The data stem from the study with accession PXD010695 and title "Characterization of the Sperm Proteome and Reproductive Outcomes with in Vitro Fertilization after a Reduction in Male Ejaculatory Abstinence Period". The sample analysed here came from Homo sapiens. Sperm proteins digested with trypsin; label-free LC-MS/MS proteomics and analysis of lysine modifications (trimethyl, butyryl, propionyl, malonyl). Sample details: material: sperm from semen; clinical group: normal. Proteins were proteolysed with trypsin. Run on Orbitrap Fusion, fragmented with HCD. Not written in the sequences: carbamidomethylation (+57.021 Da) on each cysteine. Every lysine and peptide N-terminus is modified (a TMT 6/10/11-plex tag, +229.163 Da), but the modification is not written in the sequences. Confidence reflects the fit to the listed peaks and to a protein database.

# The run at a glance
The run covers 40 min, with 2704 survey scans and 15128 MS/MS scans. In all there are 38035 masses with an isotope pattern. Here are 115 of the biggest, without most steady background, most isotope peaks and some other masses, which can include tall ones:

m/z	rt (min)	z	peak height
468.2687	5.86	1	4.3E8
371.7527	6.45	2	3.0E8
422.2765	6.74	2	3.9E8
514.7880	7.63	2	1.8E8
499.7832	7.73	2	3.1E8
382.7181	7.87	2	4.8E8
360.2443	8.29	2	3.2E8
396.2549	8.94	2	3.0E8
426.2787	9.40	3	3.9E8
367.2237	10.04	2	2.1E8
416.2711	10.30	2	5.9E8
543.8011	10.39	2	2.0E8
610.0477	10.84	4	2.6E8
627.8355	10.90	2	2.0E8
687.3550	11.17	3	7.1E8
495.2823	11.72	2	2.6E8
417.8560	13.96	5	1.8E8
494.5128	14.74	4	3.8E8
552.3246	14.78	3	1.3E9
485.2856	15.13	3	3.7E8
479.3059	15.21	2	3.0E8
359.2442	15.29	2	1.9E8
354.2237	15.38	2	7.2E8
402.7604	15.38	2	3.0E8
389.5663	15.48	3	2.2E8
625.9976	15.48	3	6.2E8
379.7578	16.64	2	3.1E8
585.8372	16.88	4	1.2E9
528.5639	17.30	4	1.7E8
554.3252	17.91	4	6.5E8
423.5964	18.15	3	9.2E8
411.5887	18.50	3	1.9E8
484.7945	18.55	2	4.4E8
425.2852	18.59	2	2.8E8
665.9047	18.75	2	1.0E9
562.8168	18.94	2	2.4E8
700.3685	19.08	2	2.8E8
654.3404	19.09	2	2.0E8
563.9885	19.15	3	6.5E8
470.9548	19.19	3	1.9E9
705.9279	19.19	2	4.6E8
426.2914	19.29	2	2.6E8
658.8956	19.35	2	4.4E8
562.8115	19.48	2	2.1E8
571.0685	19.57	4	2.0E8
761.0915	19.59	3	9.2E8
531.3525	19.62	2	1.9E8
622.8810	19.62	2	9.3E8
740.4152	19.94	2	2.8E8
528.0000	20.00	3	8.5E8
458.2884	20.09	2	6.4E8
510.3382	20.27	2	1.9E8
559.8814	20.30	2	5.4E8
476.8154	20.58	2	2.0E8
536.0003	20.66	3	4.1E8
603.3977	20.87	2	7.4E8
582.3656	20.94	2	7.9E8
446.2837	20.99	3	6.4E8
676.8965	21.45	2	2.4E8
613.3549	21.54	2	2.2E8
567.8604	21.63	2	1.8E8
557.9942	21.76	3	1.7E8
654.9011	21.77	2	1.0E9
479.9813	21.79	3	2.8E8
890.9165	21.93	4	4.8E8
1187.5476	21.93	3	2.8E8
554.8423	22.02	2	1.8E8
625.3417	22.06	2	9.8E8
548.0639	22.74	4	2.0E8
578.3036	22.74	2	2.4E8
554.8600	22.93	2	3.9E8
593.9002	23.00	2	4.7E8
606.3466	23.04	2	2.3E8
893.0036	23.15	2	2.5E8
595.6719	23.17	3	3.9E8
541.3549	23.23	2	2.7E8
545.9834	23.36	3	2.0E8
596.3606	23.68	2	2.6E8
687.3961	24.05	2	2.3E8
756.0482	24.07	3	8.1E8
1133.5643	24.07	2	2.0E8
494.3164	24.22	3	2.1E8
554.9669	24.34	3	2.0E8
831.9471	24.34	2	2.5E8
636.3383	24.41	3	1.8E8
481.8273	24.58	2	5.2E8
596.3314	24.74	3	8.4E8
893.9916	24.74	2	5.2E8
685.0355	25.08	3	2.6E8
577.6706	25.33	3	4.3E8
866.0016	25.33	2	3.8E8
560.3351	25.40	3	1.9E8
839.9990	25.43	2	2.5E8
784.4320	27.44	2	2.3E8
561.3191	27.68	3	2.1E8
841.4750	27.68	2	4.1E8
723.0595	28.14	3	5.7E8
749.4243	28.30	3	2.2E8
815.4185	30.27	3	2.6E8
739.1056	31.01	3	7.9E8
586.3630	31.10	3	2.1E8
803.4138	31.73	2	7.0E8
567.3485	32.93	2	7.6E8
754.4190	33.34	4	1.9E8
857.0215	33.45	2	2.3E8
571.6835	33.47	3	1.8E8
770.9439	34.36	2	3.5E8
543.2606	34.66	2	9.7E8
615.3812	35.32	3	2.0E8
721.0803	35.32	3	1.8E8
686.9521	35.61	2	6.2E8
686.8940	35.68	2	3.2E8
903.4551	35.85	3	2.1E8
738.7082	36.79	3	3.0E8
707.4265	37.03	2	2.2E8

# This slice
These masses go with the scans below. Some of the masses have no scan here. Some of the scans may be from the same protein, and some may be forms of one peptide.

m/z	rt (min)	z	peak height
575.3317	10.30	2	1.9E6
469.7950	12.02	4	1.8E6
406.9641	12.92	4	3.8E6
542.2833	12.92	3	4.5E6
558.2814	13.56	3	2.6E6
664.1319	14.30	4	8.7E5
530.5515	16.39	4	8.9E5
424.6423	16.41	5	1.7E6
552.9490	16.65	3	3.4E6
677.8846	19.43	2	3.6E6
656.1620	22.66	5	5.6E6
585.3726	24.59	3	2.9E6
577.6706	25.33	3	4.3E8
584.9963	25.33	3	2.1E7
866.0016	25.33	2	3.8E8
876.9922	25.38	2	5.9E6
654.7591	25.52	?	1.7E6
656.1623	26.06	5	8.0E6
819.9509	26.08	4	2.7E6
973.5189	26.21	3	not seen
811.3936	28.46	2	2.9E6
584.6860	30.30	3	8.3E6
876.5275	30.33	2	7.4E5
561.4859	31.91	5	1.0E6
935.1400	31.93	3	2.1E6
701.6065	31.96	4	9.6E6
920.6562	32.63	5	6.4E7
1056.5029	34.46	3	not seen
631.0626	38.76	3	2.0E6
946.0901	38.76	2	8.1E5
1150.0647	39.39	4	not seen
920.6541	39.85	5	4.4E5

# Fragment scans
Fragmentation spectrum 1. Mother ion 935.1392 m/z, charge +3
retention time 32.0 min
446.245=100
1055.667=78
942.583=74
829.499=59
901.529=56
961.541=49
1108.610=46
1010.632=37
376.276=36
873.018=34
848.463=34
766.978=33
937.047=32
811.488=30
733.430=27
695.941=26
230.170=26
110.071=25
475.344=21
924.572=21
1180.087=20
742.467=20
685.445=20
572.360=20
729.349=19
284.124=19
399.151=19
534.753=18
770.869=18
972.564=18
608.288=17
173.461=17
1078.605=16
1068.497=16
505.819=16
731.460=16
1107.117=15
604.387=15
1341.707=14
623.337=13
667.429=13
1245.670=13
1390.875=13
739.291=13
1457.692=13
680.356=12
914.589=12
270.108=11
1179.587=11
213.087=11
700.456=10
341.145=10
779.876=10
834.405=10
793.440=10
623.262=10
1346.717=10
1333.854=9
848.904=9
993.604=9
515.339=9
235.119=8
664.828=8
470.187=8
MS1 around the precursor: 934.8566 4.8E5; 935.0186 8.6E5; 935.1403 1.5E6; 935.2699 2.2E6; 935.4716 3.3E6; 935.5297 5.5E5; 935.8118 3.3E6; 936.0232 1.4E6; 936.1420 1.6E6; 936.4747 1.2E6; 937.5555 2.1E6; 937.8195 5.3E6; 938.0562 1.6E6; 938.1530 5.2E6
Likeliest peptide: TDPHLCDFLETHFLDEEVK - firm
Identified fragments: 376.276 y1 +K, 475.344 y2 +V, 604.387 y3 +E, 733.430 y4 +E, 848.463 y5 +D, 961.541 y6 +L, 1108.610 y7 +F, 1245.670 y8 +H, 623.337 y8++, 1346.717 y9 +T, 1179.587 y17++, 446.245 b2 +TD, 680.356 b4 +PH, 793.440 b5 +L, 1068.497 b7 +CD, 534.753 b7++, 608.288 b8++ +F, 664.828 b9++ +L, 1457.692 b10 +E, 729.349 b10++, 779.876 b11++ +T, 770.869 b11-H2O++, 623.262 PHLCD internal, 110.071 imm(H), 230.170 whole tag, 1180.087 y17++ isotope
Probably mixed in: LTAGLGSLIPEGDAGPDAAGPDAAGPLLPGRPQVK/4 at m/z 935.02, with 515.339 b3, 572.360 b4, 685.445 b5, 700.456 y4, 742.467 b6, 829.499 b7, 942.583 b8, 1010.632 y7, 1055.667 b9, 1333.854 y10, 1390.875 y11

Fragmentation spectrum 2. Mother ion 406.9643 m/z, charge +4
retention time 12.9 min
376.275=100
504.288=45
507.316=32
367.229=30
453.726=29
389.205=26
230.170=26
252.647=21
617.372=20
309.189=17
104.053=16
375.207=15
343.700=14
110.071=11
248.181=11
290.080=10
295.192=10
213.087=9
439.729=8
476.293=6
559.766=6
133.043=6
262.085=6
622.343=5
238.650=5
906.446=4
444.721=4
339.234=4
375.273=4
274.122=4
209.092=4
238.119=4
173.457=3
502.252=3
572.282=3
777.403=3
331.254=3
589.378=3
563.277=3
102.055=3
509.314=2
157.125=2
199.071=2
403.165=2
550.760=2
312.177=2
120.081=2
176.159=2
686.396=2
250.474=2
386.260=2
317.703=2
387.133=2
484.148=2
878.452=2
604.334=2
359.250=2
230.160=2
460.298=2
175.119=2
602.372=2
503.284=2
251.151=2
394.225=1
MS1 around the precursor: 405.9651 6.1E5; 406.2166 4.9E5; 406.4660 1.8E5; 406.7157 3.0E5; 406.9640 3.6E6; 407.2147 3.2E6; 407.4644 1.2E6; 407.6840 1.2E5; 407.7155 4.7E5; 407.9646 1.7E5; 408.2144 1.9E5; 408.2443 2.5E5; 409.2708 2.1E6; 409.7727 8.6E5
Likeliest peptide: HHLCEPDMK - firm
Identified fragments: 376.275 y1 +K, 507.316 y2 +M, 622.343 y3 +D, 367.229 b1 +H, 504.288 b2 +H, 252.647 b2++, 617.372 b3 +L, 309.189 b3++, 777.403 b4 +C, 389.205 b4++, 906.446 b5 +E, 453.726 b5++, 502.252 b6++ +P, 559.766 b7++ +D, 359.250 y1-NH3, 604.334 y3-H2O, 444.721 b5-H2O++, 550.760 b7-H2O++, 339.234 a1, 476.293 a2, 589.378 a3, 878.452 a5, 213.087 PD internal, 251.151 HL internal, 262.085 CE-CO internal, 274.122 LC internal, 290.080 CE internal, 387.133 CEP internal, 403.165 LCE internal, 102.055 imm(E), 104.053 imm(M), 110.071 imm(H), 133.043 imm(C(cam)), 230.170 whole tag

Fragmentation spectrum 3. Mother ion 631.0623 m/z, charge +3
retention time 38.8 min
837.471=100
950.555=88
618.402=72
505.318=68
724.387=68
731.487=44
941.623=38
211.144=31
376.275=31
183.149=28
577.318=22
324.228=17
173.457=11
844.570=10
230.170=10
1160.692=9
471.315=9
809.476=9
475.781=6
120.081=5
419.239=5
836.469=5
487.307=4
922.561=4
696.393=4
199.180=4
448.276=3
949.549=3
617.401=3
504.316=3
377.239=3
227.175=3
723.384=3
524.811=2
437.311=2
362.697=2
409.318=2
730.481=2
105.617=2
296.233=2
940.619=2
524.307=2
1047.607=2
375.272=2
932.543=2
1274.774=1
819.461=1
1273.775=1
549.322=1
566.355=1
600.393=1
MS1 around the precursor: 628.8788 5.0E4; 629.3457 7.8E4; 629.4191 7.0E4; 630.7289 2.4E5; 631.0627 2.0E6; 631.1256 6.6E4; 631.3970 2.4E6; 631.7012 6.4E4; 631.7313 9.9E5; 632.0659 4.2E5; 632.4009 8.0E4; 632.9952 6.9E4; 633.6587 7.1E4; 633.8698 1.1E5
Likeliest peptide: FAEFLLPLLIEK - firm
Identified fragments: 376.275 y1 +K, 505.318 y2 +E, 618.402 y3 +I, 731.487 y4 +L, 844.570 y5 +L, 941.623 y6 +P, 471.315 y6++, 377.239 b1 +F, 448.276 b2 +A, 577.318 b3 +E, 724.387 b4 +F, 837.471 b5 +L, 950.555 b6 +L, 1047.607 b7 +P, 1160.692 b8 +L, 1273.775 b9 +L, 487.307 y2-H2O, 600.393 y3-H2O, 819.461 b5-H2O, 932.543 b6-H2O, 549.322 a3, 696.393 a4, 809.476 a5, 922.561 a6, 183.149 LP-CO internal, 199.180 LL-CO internal, 211.144 LP internal, 227.175 LL internal, 324.228 LLP internal, 437.311 LLPL internal, 566.355 PLLIE internal, 120.081 imm(F), 230.170 whole tag, 1274.774 b9 isotope

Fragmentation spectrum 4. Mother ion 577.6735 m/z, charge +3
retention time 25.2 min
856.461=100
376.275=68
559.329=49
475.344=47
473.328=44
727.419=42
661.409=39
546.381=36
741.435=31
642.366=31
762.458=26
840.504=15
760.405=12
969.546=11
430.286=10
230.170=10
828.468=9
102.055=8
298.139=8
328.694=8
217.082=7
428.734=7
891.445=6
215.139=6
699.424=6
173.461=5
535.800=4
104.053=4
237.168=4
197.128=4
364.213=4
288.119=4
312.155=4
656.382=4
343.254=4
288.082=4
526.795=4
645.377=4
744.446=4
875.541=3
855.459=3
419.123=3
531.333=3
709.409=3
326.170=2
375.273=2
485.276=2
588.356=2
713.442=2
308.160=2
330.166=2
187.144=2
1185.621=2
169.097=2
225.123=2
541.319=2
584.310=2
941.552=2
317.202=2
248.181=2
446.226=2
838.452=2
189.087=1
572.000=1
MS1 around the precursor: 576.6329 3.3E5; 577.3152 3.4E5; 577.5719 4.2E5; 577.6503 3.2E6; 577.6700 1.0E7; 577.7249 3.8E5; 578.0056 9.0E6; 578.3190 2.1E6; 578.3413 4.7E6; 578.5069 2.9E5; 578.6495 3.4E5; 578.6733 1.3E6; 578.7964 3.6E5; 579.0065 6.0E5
Likeliest peptide: LSEPAELTDAVK - good
Identified fragments: 376.275 y1 +K, 475.344 y2 +V, 546.381 y3 +A, 661.409 y4 +D, 762.458 y5 +T, 875.541 y6 +L, 343.254 b1 +L, 430.286 b2 +S, 559.329 b3 +E, 656.382 b4 +P, 727.419 b5 +A, 856.461 b6 +E, 969.546 b7 +L, 1185.621 b9 +TD, 744.446 y5-H2O, 541.319 b3-H2O, 709.409 b5-H2O, 838.452 b6-H2O, 531.333 a3, 699.424 a5, 828.468 a6, 941.552 a7, 169.097 PA internal, 187.144 LT-CO internal, 189.087 SE-CO internal, 197.128 LT-H2O internal, 215.139 LT internal, 217.082 SE internal, 288.119 TDA internal, 298.139 EPA internal, 312.155 LTD-H2O internal, 330.166 LTD internal, 102.055 imm(E), 230.170 whole tag

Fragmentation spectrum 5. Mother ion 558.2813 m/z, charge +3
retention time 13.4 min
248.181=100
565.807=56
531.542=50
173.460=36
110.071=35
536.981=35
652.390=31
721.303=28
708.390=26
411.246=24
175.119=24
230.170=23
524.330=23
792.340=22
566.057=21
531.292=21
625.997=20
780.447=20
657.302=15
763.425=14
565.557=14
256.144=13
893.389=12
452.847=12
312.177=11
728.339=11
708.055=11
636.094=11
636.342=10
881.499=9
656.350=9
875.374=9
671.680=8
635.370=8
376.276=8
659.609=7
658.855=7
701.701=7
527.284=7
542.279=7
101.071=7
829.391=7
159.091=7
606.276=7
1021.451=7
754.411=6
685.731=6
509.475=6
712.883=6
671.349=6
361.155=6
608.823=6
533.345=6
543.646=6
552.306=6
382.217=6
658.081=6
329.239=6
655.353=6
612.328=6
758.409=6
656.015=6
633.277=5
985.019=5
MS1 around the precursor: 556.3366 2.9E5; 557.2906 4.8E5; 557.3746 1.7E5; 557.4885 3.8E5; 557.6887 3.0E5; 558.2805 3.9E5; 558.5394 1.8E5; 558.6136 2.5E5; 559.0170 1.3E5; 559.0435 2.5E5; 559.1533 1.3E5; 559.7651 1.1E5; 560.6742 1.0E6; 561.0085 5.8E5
Likeliest peptide: M[Oxidation]NDDATQQLVHR - firm
Identified fragments: 175.119 y1 +R, 312.177 y2 +H, 411.246 y3 +V, 524.330 y4 +L, 652.390 y5 +Q, 780.447 y6 +Q, 881.499 y7 +T, 606.276 b3 +M[Oxidation]ND, 721.303 b4 +D, 792.340 b5 +A, 893.389 b6 +T, 1021.451 b7 +Q, 763.425 y6-NH3, 382.217 y6-NH3++, 542.279 b3-CH4SO, 657.302 b4-CH4SO, 728.339 b5-CH4SO, 829.391 b6-CH4SO, 875.374 b6-H2O, 101.071 imm(Q), 110.071 imm(H), 230.170 whole tag

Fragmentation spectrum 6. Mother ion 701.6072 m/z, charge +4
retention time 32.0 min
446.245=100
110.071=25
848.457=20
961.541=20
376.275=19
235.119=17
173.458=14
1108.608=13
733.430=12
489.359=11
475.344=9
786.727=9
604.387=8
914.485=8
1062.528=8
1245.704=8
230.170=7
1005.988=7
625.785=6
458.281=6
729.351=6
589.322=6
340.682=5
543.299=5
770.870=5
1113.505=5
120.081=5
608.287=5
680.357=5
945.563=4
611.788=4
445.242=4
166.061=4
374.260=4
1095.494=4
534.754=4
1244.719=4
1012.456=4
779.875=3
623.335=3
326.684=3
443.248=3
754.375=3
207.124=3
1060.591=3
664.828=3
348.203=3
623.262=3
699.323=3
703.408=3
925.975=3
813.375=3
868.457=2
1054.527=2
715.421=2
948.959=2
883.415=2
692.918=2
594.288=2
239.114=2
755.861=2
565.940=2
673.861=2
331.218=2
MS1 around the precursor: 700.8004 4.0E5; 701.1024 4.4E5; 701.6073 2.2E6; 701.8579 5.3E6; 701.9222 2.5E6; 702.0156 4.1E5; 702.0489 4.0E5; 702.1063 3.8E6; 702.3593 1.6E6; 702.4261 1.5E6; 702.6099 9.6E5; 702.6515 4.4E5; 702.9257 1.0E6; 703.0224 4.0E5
The same neutral mass as scan 1, in a different charge state and at about the same time. The peaks in common include scan 1's y1, y2, y3, y4, y5, y6, y7 and y8++.
Likeliest peptide: TDPHLCDFLETHFLDEEVK - firm
Identified fragments: 376.275 y1 +K, 475.344 y2 +V, 604.387 y3 +E, 733.430 y4 +E, 848.457 y5 +D, 961.541 y6 +L, 1108.608 y7 +F, 623.335 y8++ +H, 673.861 y9++ +T, 868.457 y12++ +FLE, 925.975 y13++ +D, 1005.988 y14++ +C, 1062.528 y15++ +L, 754.375 y16+++ +H, 786.727 y17+++ +P, 331.218 b1 +T, 446.245 b2 +D, 543.299 b3 +P, 680.357 b4 +H, 340.682 b4++, 534.754 b7++ +LCD, 608.287 b8++ +F, 664.828 b9++ +L, 729.351 b10++ +E, 779.875 b11++ +T, 565.940 b12+++ +H, 715.421 y4-H2O, 770.870 b11-H2O++, 207.124 PH-CO internal, 235.119 PH internal, 239.114 TH internal, 348.203 PHL internal, 623.262 PHLCD internal, 110.071 imm(H), 120.081 imm(F), 230.170 whole tag

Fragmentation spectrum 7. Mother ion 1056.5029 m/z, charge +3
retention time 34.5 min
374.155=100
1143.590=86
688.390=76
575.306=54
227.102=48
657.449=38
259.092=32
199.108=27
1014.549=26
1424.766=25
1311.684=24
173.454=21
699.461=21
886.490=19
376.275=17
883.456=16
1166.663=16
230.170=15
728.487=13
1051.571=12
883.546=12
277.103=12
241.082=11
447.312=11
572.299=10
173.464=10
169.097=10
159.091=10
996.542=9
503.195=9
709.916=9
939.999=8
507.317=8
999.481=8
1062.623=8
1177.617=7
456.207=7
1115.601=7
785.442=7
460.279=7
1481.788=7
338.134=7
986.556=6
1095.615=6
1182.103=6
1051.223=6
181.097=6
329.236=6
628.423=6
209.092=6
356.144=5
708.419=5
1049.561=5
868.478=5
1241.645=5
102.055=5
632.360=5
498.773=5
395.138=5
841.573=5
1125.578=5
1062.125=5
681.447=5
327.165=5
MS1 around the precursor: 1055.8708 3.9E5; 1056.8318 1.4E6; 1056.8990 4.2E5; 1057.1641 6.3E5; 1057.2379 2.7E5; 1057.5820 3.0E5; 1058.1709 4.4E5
Likeliest peptide: VMDLPTQEPALGTTCYASGWGSIEPEE - good
Identified fragments: 277.103 y2 +EE, 374.155 y3 +P, 503.195 y4 +E, 329.236 b1 +V, 460.279 b2 +M, 575.306 b3 +D, 688.390 b4 +L, 785.442 b5 +P, 886.490 b6 +T, 1014.549 b7 +Q, 1143.590 b8 +E, 1311.684 b10 +PA, 1424.766 b11 +L, 1481.788 b12 +G, 259.092 y2-H2O, 356.144 y3-H2O, 868.478 b6-H2O, 996.542 b7-H2O, 1125.578 b8-H2O, 986.556 a7, 1115.601 a8, 169.097 PA internal, 181.097 PT-H2O internal, 199.108 PT internal, 209.092 EP-H2O internal, 227.102 EP internal, 327.165 PTQ internal, 395.138 CYA internal, 456.207 PTQE internal, 102.055 imm(E), 159.091 imm(W), 230.170 whole tag

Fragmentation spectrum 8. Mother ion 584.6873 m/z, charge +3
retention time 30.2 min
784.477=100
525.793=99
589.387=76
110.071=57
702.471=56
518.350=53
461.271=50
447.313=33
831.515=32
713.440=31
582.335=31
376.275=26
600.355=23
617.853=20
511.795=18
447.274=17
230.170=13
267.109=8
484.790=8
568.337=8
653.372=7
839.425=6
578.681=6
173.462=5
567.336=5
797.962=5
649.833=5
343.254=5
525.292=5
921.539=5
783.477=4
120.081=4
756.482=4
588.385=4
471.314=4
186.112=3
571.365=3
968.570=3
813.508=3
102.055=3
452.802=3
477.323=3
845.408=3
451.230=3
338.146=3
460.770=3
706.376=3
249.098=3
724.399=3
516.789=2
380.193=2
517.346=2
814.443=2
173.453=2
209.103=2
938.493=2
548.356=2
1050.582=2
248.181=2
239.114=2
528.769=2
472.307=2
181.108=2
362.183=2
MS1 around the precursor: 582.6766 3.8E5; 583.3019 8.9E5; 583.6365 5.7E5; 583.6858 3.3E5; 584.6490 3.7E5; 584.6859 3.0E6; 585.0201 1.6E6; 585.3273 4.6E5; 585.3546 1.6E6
Likeliest peptide: IQELAHELAAAK - firm
Identified fragments: 376.275 y1 +K, 447.313 y2 +A, 518.350 y3 +A, 589.387 y4 +A, 702.471 y5 +L, 831.515 y6 +E, 968.570 y7 +H, 484.790 y7++, 343.254 b1 +I, 471.314 b2 +Q, 600.355 b3 +E, 713.440 b4 +L, 784.477 b5 +A, 921.539 b6 +H, 461.271 b6++, 1050.582 b7 +E, 525.793 b7++, 582.335 b8++ +L, 617.853 b9++ +A, 653.372 b10++ +A, 813.508 y6-H2O, 511.795 y8-NH3++, 568.337 y9-NH3++, 516.789 b7-H2O++, 756.482 a5, 578.681 prec-H2O+++, 181.108 AH-CO internal, 209.103 AH internal, 239.114 HE-CO internal, 249.098 HE-H2O internal, 267.109 HE internal, 338.146 AHE internal, 362.183 HEL-H2O internal, 380.193 HEL internal, 451.230 ELAH internal, 102.055 imm(E), 110.071 imm(H), 230.170 whole tag

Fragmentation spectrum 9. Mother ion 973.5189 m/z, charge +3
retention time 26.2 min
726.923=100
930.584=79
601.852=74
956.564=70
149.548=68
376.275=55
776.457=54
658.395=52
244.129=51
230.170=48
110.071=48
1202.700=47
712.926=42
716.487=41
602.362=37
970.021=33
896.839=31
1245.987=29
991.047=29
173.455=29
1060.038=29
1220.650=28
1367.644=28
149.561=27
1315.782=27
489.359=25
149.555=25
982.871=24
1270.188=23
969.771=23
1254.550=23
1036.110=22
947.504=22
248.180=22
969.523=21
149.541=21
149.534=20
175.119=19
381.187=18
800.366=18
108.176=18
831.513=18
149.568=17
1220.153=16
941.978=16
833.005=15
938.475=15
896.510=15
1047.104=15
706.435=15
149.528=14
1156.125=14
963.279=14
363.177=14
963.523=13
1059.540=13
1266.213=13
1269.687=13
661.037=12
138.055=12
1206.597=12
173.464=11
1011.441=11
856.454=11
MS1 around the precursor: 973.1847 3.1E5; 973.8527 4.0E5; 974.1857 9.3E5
Likeliest peptide: KLQCVDLHVISNDVCAQVHPQ - firm
Identified fragments: 244.129 y2 +PQ, 381.187 y3 +H, 1254.550 y11, 1367.644 y12 +I, 1202.700 b6, 601.852 b6++, 1315.782 b7 +L, 658.395 b7++, 726.923 b8++ +H, 776.457 b9++ +V, 833.005 b10++ +I, 991.047 b13++ +SND, 1156.125 b16++ +VCA, 1220.153 b17++ +Q, 1269.687 b18++ +V, 363.177 y3-H2O, 110.071 imm(H), 230.170 whole tag, 1220.650 b17++ isotope, 1270.188 b18++ isotope

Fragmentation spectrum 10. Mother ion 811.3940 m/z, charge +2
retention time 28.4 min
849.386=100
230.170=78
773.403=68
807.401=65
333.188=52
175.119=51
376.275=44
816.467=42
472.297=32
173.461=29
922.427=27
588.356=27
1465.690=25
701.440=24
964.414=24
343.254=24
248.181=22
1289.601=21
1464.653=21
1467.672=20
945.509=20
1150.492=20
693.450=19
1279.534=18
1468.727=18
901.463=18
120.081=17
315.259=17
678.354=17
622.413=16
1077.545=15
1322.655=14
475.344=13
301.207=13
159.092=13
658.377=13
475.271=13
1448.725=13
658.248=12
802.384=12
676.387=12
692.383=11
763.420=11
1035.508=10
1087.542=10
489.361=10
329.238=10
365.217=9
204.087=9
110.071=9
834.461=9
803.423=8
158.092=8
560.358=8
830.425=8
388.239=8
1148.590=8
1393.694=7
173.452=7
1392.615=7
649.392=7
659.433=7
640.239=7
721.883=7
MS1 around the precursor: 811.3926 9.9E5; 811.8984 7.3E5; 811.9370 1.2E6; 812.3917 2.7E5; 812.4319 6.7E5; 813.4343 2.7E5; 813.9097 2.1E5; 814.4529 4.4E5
Likeliest peptide: IEWN[Deamidated]GAWSDSAR - firm
Identified fragments: 175.119 y1 +R, 333.188 y3 +SA, 849.386 y8, 964.414 y9 +N[Deamidated], 1150.492 y10 +W, 1279.534 y11 +E, 343.254 b1 +I, 472.297 b2 +E, 658.377 b3 +W, 773.403 b4 +N[Deamidated], 830.425 b5 +G, 901.463 b6 +A, 1087.542 b7 +W, 1289.601 b9 +SD, 158.092 y1-NH3, 315.259 a1, 802.384 prec-H2O++, 159.092 imm(W), 230.170 whole tag

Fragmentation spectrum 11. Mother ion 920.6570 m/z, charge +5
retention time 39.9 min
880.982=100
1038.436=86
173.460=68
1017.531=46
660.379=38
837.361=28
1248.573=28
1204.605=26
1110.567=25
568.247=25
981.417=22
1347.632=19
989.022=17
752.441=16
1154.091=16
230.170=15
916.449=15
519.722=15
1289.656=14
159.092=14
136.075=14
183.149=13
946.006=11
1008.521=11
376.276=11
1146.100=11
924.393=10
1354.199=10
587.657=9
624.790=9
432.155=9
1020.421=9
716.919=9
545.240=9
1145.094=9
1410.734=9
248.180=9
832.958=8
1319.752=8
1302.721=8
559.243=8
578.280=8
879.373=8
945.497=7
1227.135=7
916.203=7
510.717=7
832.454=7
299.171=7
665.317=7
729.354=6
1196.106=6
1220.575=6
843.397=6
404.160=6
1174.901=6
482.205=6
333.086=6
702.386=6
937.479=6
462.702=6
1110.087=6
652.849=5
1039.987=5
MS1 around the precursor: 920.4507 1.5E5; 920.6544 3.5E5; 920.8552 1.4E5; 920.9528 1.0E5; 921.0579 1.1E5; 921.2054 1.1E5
Likeliest peptide: STCSGDSGGPLVCN[Deamidated]GVLQGITSWGSEPCALPERPSLYTK as its M+2 isotope - fair; alternatively STCSGDSGGPLVCNGVLQ[Deamidated]GITSWGSEPCALPERPSLYTK as its M+2 isotope - speculative; alternatively STCSGDSGGPLVCNGVLQGITSWGSEPCALPERPSLYTK as its M+3 isotope - speculative
A deamidated peptide is hard to tell from a heavier isotope of the unmodified one.
Identified fragments for the first candidate: 376.276 y1 +K, 1319.752 y9, 660.379 y9++, 716.919 y10++ +L, 752.441 y11++ +A, 832.454 y12++ +C, 880.982 y13++ +P, 587.657 y13+++, 945.497 y14++ +E, 989.022 y15++ +S, 1017.531 y16++ +G, 1110.567 y17++ +W, 1154.091 y18++ +S, 1204.605 y19++ +T, 1289.656 y21++ +GI, 578.280 b3 +STC, 665.317 b4 +S, 837.361 b6 +GD, 924.393 b7 +S, 981.417 b8 +G, 1038.436 b9 +G, 1248.573 b11 +PL, 1347.632 b12 +V, 1302.721 y9-NH3, 1008.521 y16-H2O++, 1196.106 y19-NH3++, 1020.421 b9-H2O, 1220.575 a11, 299.171 LQG internal, 333.086 CN[Deamidated]G internal, 432.155 VCN[Deamidated]G internal, 136.075 imm(Y), 159.092 imm(W), 230.170 whole tag, 832.958 y12++ isotope, 946.006 y14++ isotope

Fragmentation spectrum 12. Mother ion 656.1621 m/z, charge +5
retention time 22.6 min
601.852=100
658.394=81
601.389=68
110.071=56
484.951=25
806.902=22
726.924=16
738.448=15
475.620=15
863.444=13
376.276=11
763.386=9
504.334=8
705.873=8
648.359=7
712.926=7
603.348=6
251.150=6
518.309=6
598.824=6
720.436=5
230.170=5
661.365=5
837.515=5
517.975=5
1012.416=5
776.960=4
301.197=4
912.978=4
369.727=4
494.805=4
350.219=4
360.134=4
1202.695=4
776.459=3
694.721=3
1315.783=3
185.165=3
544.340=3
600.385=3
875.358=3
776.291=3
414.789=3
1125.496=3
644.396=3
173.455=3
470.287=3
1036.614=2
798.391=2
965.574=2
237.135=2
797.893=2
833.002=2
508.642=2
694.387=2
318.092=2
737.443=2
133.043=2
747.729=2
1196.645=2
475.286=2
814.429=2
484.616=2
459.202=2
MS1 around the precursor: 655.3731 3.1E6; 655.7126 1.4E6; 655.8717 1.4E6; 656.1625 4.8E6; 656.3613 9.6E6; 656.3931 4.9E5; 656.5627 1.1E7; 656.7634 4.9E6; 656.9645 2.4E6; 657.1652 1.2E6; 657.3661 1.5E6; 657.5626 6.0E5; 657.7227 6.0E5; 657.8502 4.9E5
Against scan 9, this peptide measures about 358.24 Da heavier. The peaks in common include scan 9's b6, b6++, b7, b7++, b8++, b9++ and b10++.
Likeliest peptide: KLQCVDLHVISN[Deamidated]DVCAQVHPQK - firm
Identified fragments: 376.276 y1 +K, 504.334 y2 +Q, 601.389 y3 +P, 301.197 y3++, 738.448 y4 +H, 369.727 y4++, 837.515 y5 +V, 965.574 y6 +Q, 1036.614 y7 +A, 1196.645 y8 +C, 598.824 y8++, 648.359 y9++ +V, 705.873 y10++ +D, 763.386 y11++ +N[Deamidated], 806.902 y12++ +S, 863.444 y13++ +I, 912.978 y14++ +V, 414.789 b3++ +KLQ, 494.805 b4++ +C, 544.340 b5++ +V, 1202.695 b6 +D, 601.852 b6++, 1315.783 b7 +L, 658.394 b7++, 726.924 b8++ +H, 484.951 b8+++, 776.459 b9++ +V, 517.975 b9+++, 833.002 b10++ +I, 661.365 b13+++ +SN[Deamidated]D, 694.387 b14+++ +V, 747.729 b15+++ +C, 720.436 y4-H2O, 797.893 y12-H2O++, 798.391 y12-NH3++, 237.135 HV internal, 251.150 LH internal, 318.092 SN[Deamidated]D internal, 350.219 LHV internal, 360.134 CAQ internal, 459.202 VCAQ internal, 110.071 imm(H), 133.043 imm(C(cam)), 230.170 whole tag, 518.309 b9+++ isotope, 694.721 b14+++ isotope, 776.960 b9++ isotope

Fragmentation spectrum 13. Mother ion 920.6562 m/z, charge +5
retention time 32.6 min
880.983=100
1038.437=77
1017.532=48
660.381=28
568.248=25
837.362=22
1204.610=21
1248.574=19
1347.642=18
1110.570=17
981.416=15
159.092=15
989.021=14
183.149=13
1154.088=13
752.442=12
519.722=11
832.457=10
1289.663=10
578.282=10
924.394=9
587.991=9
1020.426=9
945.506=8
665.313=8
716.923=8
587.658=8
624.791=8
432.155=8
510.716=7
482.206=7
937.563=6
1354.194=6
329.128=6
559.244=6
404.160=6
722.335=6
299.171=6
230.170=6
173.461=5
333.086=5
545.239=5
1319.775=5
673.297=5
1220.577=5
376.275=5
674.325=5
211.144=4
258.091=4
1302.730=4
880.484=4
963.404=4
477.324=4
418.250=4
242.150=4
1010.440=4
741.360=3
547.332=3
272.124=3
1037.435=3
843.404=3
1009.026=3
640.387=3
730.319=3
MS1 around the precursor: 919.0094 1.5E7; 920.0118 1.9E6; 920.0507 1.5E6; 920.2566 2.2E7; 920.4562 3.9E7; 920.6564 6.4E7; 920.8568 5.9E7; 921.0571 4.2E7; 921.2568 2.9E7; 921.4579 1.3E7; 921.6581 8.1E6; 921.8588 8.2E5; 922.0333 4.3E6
Likeliest peptide: STCSGDSGGPLVCN[Deamidated]GVLQGITSWGSEPCALPERPSLYTK as its M+2 isotope - fair; alternatively STCSGDSGGPLVCNGVLQ[Deamidated]GITSWGSEPCALPERPSLYTK as its M+2 isotope - speculative; alternatively STCSGDSGGPLVCNGVLQGITSWGSEPCALPERPSLYTK as its M+3 isotope - speculative
A deamidated peptide is hard to tell from a heavier isotope of the unmodified one.
Identified fragments for the first candidate: 376.275 y1 +K, 477.324 y2 +T, 640.387 y3 +Y, 937.563 y6 +PSL, 547.332 y7++ +R, 660.381 y9++ +PE, 716.923 y10++ +L, 752.442 y11++ +A, 832.457 y12++ +C, 880.983 y13++ +P, 587.658 y13+++, 945.506 y14++ +E, 989.021 y15++ +S, 1017.532 y16++ +G, 1110.570 y17++ +W, 1154.088 y18++ +S, 1204.610 y19++ +T, 1289.663 y21++ +GI, 418.250 b2 +ST, 578.282 b3 +C, 665.313 b4 +S, 722.335 b5 +G, 837.362 b6 +D, 924.394 b7 +S, 981.416 b8 +G, 1038.437 b9 +G, 1248.574 b11 +PL, 1347.642 b12 +V, 1302.730 y9-NH3, 1009.026 y16-NH3++, 963.404 b8-H2O, 1020.426 b9-H2O, 1010.440 a9, 1220.577 a11, 183.149 PL-CO internal, 211.144 PL internal, 242.150 LQ internal, 258.091 PC internal, 272.124 N[Deamidated]GV internal, 299.171 LQG internal, 329.128 PCA internal, 333.086 CN[Deamidated]G internal, 432.155 VCN[Deamidated]G internal, 159.092 imm(W), 230.170 whole tag, 587.991 y13+++ isotope

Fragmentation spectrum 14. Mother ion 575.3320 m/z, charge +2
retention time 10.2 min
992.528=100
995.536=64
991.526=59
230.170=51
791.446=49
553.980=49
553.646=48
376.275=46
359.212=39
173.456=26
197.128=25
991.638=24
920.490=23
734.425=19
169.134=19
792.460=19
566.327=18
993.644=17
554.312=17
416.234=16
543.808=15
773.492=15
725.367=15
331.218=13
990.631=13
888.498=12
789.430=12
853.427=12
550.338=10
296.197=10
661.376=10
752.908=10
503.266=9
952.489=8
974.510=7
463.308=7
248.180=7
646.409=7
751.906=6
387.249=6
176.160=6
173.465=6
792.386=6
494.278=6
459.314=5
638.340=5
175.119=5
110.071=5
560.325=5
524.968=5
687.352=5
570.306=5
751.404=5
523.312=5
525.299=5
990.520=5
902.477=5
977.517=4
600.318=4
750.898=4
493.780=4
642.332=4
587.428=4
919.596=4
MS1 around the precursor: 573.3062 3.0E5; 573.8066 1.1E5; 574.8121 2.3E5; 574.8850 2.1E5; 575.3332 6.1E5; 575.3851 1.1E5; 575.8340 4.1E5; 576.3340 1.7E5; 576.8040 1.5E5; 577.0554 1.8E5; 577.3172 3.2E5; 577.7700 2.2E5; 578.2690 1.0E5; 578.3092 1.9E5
Likeliest peptide: EGPSSSK - firm
Identified fragments: 376.275 y1 +K, 463.308 y2 +S, 550.338 y3 +S, 734.425 y5 +PS, 791.446 y6 +G, 359.212 b1 +E, 416.234 b2 +G, 600.318 b4 +PS, 687.352 b5 +S, 331.218 a1, 566.327 prec-H2O++, 230.170 whole tag

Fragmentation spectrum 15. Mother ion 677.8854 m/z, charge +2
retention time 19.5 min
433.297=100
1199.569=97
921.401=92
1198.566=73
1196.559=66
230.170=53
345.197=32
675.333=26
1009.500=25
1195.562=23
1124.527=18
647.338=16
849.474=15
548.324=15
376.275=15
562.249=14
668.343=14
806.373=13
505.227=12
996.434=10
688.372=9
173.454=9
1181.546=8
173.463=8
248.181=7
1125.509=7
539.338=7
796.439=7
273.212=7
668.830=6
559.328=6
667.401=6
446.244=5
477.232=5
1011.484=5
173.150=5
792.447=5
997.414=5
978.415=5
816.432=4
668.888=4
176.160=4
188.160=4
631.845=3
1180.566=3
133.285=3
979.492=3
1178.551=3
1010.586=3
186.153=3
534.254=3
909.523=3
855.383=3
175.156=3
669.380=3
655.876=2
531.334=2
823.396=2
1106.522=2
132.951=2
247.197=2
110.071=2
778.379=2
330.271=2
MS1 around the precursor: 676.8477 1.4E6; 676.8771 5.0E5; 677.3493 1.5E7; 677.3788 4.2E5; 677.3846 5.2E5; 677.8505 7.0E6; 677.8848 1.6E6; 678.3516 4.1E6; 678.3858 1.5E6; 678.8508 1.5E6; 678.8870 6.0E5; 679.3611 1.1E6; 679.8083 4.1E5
Likeliest peptide: DTIEQYK - good
Identified fragments: 376.275 y1 +K, 539.338 y2 +Y, 667.401 y3 +Q, 796.439 y4 +E, 909.523 y5 +I, 345.197 b1 +D, 446.244 b2 +T, 559.328 b3 +I, 688.372 b4 +E, 816.432 b5 +Q, 979.492 b6 +Y, 531.334 a3, 230.170 whole tag
Probably mixed in: DCGIMDGK/2 at m/z 677.35, with 433.297 y2, 505.227 b2, 548.324 y3, 562.249 b3, 675.333 b4, 792.447 y5, 806.373 b5, 849.474 y6, 921.401 b6, 978.415 b7, 1009.500 y7

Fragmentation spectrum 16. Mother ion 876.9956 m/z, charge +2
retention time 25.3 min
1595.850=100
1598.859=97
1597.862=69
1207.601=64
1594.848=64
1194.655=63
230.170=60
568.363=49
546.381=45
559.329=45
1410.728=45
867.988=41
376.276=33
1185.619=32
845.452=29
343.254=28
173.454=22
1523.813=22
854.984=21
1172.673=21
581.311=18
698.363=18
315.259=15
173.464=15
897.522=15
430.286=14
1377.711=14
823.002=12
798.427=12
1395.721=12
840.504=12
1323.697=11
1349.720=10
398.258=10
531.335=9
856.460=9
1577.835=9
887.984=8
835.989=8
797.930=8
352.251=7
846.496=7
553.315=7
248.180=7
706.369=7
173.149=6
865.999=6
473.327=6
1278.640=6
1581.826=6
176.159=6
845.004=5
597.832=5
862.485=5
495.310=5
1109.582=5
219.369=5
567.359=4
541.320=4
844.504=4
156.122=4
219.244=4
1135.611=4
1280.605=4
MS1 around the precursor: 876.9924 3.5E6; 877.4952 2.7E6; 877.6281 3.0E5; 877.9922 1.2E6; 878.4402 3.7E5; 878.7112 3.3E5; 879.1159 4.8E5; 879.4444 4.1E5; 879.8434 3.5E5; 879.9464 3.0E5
Relative to scan 4, this peptide measures about 21.98 Da heavier. The peaks in common include scan 4's b1, b2, b3, b6, y1 and y3. Moved by the same mass: scan 4's b9 to 1207.601, y6 to 897.522.
Likeliest peptide: LSEPAELTDAVK with a sodium ion in place of a proton (+21.982 Da); the site is not settled - good
Identified fragments: 376.276 y1 +K, 546.381 y3 +AV, 897.522 y6 +LTD[Cation:Na], 1194.655 y9 +PAE, 597.832 y9++, 1323.697 y10 +E, 1410.728 y11 +S, 343.254 b1 +L, 430.286 b2 +S, 559.329 b3 +E, 856.460 b6 +PAE, 1207.601 b9 +LTD[Cation:Na], 1278.640 b10 +A, 1377.711 b11 +V, 541.320 b3-H2O, 315.259 a1, 531.335 a3, 1349.720 a11, 867.988 prec-H2O++, 230.170 whole tag

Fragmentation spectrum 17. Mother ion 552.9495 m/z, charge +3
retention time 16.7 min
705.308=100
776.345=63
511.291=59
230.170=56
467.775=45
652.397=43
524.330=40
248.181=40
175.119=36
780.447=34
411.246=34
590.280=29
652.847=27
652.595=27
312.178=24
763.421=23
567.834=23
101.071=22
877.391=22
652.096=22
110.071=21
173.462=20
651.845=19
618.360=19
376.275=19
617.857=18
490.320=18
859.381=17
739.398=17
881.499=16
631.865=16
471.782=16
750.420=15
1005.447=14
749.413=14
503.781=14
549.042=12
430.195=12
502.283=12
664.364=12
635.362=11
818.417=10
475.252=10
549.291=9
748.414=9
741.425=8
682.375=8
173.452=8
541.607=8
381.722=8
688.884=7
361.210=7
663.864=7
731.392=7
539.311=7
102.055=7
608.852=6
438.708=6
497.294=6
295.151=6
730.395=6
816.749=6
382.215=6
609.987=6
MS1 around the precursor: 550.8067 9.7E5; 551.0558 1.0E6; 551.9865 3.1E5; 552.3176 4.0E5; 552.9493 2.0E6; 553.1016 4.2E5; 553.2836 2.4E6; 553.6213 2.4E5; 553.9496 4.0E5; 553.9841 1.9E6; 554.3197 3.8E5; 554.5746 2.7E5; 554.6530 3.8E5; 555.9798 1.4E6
Relative to scan 5, the neutral mass is about 16.00 Da lighter. The peaks in common include that scan's y1, y2, y3, y4, y6 and y7. Shifted by that mass: scan 5's b3 to 590.280, b4 to 705.308, b5 to 776.345, b6 to 877.391, b7 to 1005.447.
Likeliest peptide: MNDDATQQLVHR - firm
Identified fragments: 175.119 y1 +R, 312.178 y2 +H, 411.246 y3 +V, 524.330 y4 +L, 780.447 y6 +QQ, 881.499 y7 +T, 361.210 b1 +M, 475.252 b2 +N, 590.280 b3 +D, 705.308 b4 +D, 776.345 b5 +A, 877.391 b6 +T, 1005.447 b7 +Q, 295.151 y2-NH3, 635.362 y5-NH3, 763.421 y6-NH3, 382.215 y6-NH3++, 859.381 b6-H2O, 101.071 imm(Q), 110.071 imm(H), 230.170 whole tag

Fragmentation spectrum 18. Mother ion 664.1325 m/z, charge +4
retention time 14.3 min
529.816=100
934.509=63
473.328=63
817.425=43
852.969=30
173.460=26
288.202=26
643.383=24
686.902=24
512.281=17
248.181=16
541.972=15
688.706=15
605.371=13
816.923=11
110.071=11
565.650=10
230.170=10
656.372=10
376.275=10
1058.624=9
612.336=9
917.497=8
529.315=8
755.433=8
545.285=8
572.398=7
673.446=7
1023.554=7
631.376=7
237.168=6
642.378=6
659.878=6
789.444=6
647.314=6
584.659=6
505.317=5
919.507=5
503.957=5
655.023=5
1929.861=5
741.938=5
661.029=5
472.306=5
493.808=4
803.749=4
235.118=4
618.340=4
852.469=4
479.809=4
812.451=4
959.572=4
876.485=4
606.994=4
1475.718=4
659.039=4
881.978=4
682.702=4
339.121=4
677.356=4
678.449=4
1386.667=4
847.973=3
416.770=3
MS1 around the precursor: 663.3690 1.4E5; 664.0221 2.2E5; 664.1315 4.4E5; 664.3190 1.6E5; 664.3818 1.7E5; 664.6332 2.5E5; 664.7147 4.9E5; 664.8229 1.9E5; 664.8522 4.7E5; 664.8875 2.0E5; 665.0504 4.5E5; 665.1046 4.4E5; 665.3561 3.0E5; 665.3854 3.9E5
Likeliest peptide: HKVTGVEYHNAGTQTVPK - firm
Identified fragments: 376.275 y1 +K, 473.328 y2 +P, 237.168 y2++, 572.398 y3 +V, 673.446 y4 +T, 959.572 y7 +GTQ, 605.371 b7++, 686.902 b8++ +Y, 755.433 b9++ +H, 503.957 b9+++, 812.451 b10++ +N, 541.972 b10+++, 847.973 b11++ +A, 565.650 b11+++, 876.485 b12++ +G, 584.659 b12+++, 618.340 b13+++ +T, 661.029 b14+++ +Q, 659.878 prec-NH3++++, 110.071 imm(H), 230.170 whole tag

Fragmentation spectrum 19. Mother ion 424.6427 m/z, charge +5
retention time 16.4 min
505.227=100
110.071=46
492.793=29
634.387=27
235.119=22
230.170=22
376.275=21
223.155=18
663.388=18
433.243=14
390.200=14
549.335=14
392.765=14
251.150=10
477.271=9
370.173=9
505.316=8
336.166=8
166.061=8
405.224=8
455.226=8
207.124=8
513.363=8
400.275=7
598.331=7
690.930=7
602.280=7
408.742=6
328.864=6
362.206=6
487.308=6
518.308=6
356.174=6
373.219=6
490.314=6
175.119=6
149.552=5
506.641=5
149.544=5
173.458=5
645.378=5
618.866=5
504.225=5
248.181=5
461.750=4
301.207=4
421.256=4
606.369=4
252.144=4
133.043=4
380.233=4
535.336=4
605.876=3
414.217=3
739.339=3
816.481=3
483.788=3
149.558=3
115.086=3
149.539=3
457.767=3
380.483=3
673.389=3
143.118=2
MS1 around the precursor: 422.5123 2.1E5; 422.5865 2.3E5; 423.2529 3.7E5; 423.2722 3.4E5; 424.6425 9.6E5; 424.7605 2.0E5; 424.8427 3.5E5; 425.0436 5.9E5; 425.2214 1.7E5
Likeliest peptide: CDPHIGLLHR[Dimethyl]GTEK - good
Identified fragments: 376.275 y1 +K, 505.316 y2 +E, 606.369 y3 +T, 663.388 y4 +G, 492.793 y6++ +HR[Dimethyl], 328.864 y6+++, 549.335 y7++ +L, 605.876 y8++ +L, 634.387 y9++ +G, 690.930 y10++ +I, 506.641 y11+++ +H, 390.200 b1 +C, 505.227 b2 +D, 602.280 b3 +P, 739.339 b4 +H, 370.173 b4++, 455.226 b6++ +IG, 487.308 y2-H2O, 645.378 y4-H2O, 483.788 y6-H2O++, 362.206 a1, 207.124 PH-CO internal, 223.155 HI-CO internal, 235.119 PH internal, 251.150 HI internal, 405.224 PHIG internal, 421.256 HIGL internal, 518.308 PHIGL internal, 110.071 imm(H), 133.043 imm(C(cam)), 230.170 whole tag

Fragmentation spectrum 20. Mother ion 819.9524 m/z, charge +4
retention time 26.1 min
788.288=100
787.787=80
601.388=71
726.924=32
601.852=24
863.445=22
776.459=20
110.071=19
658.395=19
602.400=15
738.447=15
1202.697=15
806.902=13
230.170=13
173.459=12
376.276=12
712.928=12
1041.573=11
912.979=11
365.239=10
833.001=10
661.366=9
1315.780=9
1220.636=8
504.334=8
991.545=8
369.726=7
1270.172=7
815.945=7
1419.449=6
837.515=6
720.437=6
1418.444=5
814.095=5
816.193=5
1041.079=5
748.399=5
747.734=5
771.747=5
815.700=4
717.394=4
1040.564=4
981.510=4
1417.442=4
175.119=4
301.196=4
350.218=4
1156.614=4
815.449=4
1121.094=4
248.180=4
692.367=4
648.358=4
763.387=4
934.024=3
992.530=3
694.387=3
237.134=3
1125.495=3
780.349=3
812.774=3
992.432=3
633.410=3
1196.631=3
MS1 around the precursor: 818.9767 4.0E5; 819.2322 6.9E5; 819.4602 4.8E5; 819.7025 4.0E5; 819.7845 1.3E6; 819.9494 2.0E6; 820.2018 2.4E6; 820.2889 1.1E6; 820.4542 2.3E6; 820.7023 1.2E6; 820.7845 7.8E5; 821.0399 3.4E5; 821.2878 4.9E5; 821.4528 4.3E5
The same neutral mass as scan 12, in a different charge state, but 3 min later. The peaks in common include scan 12's y4++, y5, y8, y9++, y11++, y12++, y13++ and y14++.
Likeliest peptide: KLQCVDLHVISN[Deamidated]DVCAQVHPQK - firm
Identified fragments: 376.276 y1 +K, 504.334 y2 +Q, 601.388 y3 +P, 301.196 y3++, 738.447 y4 +H, 369.726 y4++, 837.515 y5 +V, 1196.631 y8 +CAQ, 648.358 y9++ +V, 763.387 y11++ +N[Deamidated]D, 806.902 y12++ +S, 863.445 y13++ +I, 912.979 y14++ +V, 981.510 y15++ +H, 692.367 y16+++ +L, 1202.697 b6, 601.852 b6++, 1315.780 b7 +L, 658.395 b7++, 726.924 b8++ +H, 776.459 b9++ +V, 833.001 b10++ +I, 934.024 b12++ +SN[Deamidated], 991.545 b13++ +D, 661.366 b13+++, 1041.079 b14++ +V, 694.387 b14+++, 1121.094 b15++ +C, 747.734 b15+++, 1156.614 b16++ +A, 1220.636 b17++ +Q, 814.095 b17+++, 1270.172 b18++ +V, 720.437 y4-H2O, 815.449 prec-H2O++++, 815.700 prec-NH3++++, 237.134 HV internal, 350.218 LHV internal, 110.071 imm(H), 230.170 whole tag, 815.945 prec-NH3++++ isotope, 816.193 prec-NH3++++ 2nd isotope, 1041.573 b14++ isotope

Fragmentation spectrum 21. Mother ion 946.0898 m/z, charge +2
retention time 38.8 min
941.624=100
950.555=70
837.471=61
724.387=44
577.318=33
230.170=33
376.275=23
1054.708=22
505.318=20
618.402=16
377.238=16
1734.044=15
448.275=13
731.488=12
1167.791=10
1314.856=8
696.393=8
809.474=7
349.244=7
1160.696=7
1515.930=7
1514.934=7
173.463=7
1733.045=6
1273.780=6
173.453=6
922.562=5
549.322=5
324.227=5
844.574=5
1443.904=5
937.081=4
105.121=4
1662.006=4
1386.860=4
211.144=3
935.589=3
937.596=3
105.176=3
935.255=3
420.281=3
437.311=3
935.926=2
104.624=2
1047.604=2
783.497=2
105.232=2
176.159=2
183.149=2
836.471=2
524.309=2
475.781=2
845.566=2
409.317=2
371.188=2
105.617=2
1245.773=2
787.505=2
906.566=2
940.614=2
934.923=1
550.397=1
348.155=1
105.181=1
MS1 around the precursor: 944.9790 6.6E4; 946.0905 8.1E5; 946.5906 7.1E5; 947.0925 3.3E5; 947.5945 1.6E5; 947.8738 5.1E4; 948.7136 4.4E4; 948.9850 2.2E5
The same neutral mass as scan 3, at another charge and at about the same time. The peaks in common include scan 3's b8, b9, y1, y2, y3, y4, y5 and y6.
Likeliest peptide: FAEFLLPLLIEK - firm
Identified fragments: 376.275 y1 +K, 505.318 y2 +E, 618.402 y3 +I, 731.488 y4 +L, 844.574 y5 +L, 941.624 y6 +P, 1054.708 y7 +L, 1167.791 y8 +L, 1314.856 y9 +F, 1443.904 y10 +E, 1514.934 y11 +A, 377.238 b1 +F, 448.275 b2 +A, 577.318 b3 +E, 724.387 b4 +F, 837.471 b5 +L, 950.555 b6 +L, 1047.604 b7 +P, 1160.696 b8 +L, 1273.780 b9 +L, 1386.860 b10 +I, 349.244 a1, 420.281 a2, 549.322 a3, 696.393 a4, 809.474 a5, 922.562 a6, 1245.773 a9, 937.081 prec-H2O++, 183.149 LP-CO internal, 211.144 LP internal, 324.227 LLP internal, 348.155 AEF internal, 437.311 LLPL internal, 230.170 whole tag, 1515.930 y11 isotope

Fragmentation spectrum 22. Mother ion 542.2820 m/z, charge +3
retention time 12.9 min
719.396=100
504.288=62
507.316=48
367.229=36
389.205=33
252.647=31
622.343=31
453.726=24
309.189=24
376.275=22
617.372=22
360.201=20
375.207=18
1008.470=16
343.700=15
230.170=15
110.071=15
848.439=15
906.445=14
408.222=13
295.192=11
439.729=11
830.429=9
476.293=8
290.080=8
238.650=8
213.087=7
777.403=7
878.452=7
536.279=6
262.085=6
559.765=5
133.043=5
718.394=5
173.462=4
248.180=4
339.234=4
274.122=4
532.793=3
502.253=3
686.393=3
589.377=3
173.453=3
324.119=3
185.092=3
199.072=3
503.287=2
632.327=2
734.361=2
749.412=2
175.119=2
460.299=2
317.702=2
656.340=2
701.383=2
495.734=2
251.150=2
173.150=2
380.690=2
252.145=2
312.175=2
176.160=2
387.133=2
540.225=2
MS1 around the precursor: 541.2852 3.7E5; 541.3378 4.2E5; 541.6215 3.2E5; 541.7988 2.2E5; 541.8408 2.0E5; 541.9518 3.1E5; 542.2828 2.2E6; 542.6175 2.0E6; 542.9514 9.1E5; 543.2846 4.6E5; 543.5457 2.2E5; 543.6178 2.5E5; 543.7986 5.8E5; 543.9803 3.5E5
Same neutral mass as scan 2, in a different charge state and at about the same time. The peaks in common include that scan's b4++, b5, b5++, b6++, b7++, y1, y2 and y3.
Likeliest peptide: HHLCEPDMK - firm
Identified fragments: 376.275 y1 +K, 507.316 y2 +M, 622.343 y3 +D, 719.396 y4 +P, 360.201 y4++, 848.439 y5 +E, 1008.470 y6 +C, 367.229 b1 +H, 504.288 b2 +H, 252.647 b2++, 617.372 b3 +L, 309.189 b3++, 777.403 b4 +C, 389.205 b4++, 906.445 b5 +E, 453.726 b5++, 502.253 b6++ +P, 559.765 b7++ +D, 701.383 y4-H2O, 830.429 y5-H2O, 495.734 y6-H2O++, 339.234 a1, 476.293 a2, 589.377 a3, 749.412 a4, 878.452 a5, 536.279 prec-H2O+++, 185.092 PD-CO internal, 213.087 PD internal, 251.150 HL internal, 262.085 CE-CO internal, 274.122 LC internal, 290.080 CE internal, 387.133 CEP internal, 540.225 HLCE internal, 110.071 imm(H), 133.043 imm(C(cam)), 230.170 whole tag

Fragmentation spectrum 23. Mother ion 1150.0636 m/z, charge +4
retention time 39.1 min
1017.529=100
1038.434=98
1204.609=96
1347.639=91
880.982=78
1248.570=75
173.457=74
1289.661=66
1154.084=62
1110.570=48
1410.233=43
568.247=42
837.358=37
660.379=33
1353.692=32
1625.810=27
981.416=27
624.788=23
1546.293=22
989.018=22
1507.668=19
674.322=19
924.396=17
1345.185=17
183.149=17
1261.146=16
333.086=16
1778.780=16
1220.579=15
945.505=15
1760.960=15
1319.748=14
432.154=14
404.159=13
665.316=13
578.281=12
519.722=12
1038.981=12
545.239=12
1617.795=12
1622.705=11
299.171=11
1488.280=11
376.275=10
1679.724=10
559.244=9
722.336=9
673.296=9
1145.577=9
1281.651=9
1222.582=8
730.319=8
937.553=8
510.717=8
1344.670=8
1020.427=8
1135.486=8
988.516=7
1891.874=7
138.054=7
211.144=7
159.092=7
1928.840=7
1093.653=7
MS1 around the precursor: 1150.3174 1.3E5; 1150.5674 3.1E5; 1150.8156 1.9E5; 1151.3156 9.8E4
Likeliest peptide: STCSGDSGGPLVCN[Deamidated]GVLQGITSWGSEPCALPERPSLYTK - firm
Identified fragments: 376.275 y1 +K, 937.553 y6, 1093.653 y7 +R, 1319.748 y9 +PE, 660.379 y9++, 1760.960 y13, 880.982 y13++, 945.505 y14++ +E, 989.018 y15++ +S, 1017.529 y16++ +G, 1110.570 y17++ +W, 1154.084 y18++ +S, 1204.609 y19++ +T, 1261.146 y20++ +I, 1289.661 y21++ +G, 1353.692 y22++ +Q, 1410.233 y23++ +L, 1488.280 y25++ +GV, 1625.810 y27++ +CN[Deamidated], 578.281 b3 +STC, 665.316 b4 +S, 722.336 b5 +G, 837.358 b6 +D, 924.396 b7 +S, 981.416 b8 +G, 1038.434 b9 +G, 1135.486 b10 +P, 1248.570 b11 +L, 1347.639 b12 +V, 1507.668 b13 +C, 1622.705 b14 +N[Deamidated], 1679.724 b15 +G, 1778.780 b16 +V, 1891.874 b17 +L, 1344.670 y22-H2O++, 1345.185 y22-NH3++, 1020.427 b9-H2O, 1220.579 a11, 183.149 PL-CO internal, 211.144 PL internal, 299.171 LQG internal, 333.086 CN[Deamidated]G internal, 432.154 VCN[Deamidated]G internal, 159.092 imm(W)

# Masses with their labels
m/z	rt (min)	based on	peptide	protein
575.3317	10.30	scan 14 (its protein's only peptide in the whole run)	EGPSSSK	HDAC6 (rests on one peptide)
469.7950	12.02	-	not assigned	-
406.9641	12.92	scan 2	HHLCEPDMK	MMS19
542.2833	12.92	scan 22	HHLCEPDMK	MMS19
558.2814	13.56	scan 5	M[Oxidation]NDDATQQLVHR	CPNE4
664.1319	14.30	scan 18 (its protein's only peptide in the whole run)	HKVTGVEYHNAGTQTVPK	IQUB (rests on one peptide)
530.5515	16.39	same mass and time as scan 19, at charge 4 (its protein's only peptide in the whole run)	CDPHIGLLHR[Dimethyl]GTEK	NDUFS2 (rests on one peptide)
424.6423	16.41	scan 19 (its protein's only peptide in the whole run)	CDPHIGLLHR[Dimethyl]GTEK	NDUFS2 (rests on one peptide)
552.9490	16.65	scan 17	MNDDATQQLVHR	CPNE4
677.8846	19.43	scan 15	DTIEQYK	MYO1D
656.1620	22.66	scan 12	KLQCVDLHVISN[Deamidated]DVCAQVHPQK	KLK3
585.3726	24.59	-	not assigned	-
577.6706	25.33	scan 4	LSEPAELTDAVK	KLK3
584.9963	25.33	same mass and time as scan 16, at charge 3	LSEPAELTDAVK plus a sodium ion in place of a proton (+21.982 Da), site not determined	KLK3
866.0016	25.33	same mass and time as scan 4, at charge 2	LSEPAELTDAVK	KLK3
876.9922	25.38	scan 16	LSEPAELTDAVK with a sodium ion in place of a proton (+21.982 Da) (unlocalised)	KLK3
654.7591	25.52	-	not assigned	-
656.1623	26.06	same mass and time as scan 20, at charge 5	KLQCVDLHVISN[Deamidated]DVCAQVHPQK	KLK3
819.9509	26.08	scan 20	KLQCVDLHVISN[Deamidated]DVCAQVHPQK	KLK3
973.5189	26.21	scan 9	KLQCVDLHVISNDVCAQVHPQ	KLK3
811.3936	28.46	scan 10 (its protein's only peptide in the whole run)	IEWN[Deamidated]GAWSDSAR	CAPN11 (rests on one peptide)
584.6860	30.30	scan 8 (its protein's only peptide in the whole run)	IQELAHELAAAK	PEX14 (rests on one peptide)
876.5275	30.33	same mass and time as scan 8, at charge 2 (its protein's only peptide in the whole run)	IQELAHELAAAK	PEX14 (rests on one peptide)
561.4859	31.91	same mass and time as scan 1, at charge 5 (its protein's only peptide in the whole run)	TDPHLCDFLETHFLDEEVK	FTL (rests on one peptide)
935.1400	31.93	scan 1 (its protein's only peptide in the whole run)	TDPHLCDFLETHFLDEEVK	FTL (rests on one peptide)
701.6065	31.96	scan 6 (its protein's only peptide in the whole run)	TDPHLCDFLETHFLDEEVK	FTL (rests on one peptide)
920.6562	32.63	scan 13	STCSGDSGGPLVCN[Deamidated]GVLQGITSWGSEPCALPERPSLYTK as its M+2 isotope (uncertain)	KLK3
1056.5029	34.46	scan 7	VMDLPTQEPALGTTCYASGWGSIEPEE	KLK3
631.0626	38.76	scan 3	FAEFLLPLLIEK	MMS19
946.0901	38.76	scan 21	FAEFLLPLLIEK	MMS19
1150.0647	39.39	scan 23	STCSGDSGGPLVCN[Deamidated]GVLQGITSWGSEPCALPERPSLYTK	KLK3
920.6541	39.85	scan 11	STCSGDSGGPLVCN[Deamidated]GVLQGITSWGSEPCALPERPSLYTK as its M+2 isotope (uncertain)	KLK3

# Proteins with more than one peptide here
- Scans 2, 3, 21 and 22: 2 peptides of MMS19 nucleotide excision repair protein homolog (MMS19, Q96T76). These scans cover residues 255-266 and 358-366 of its 1030 residues.
- Scans 4, 7, 9, 11, 12, 13, 16, 20 and 23: 5 peptides of Prostate-specific antigen (KLK3, P07288). These scans cover residues 126-164, 170-191 and 207-245 of its 261 residues.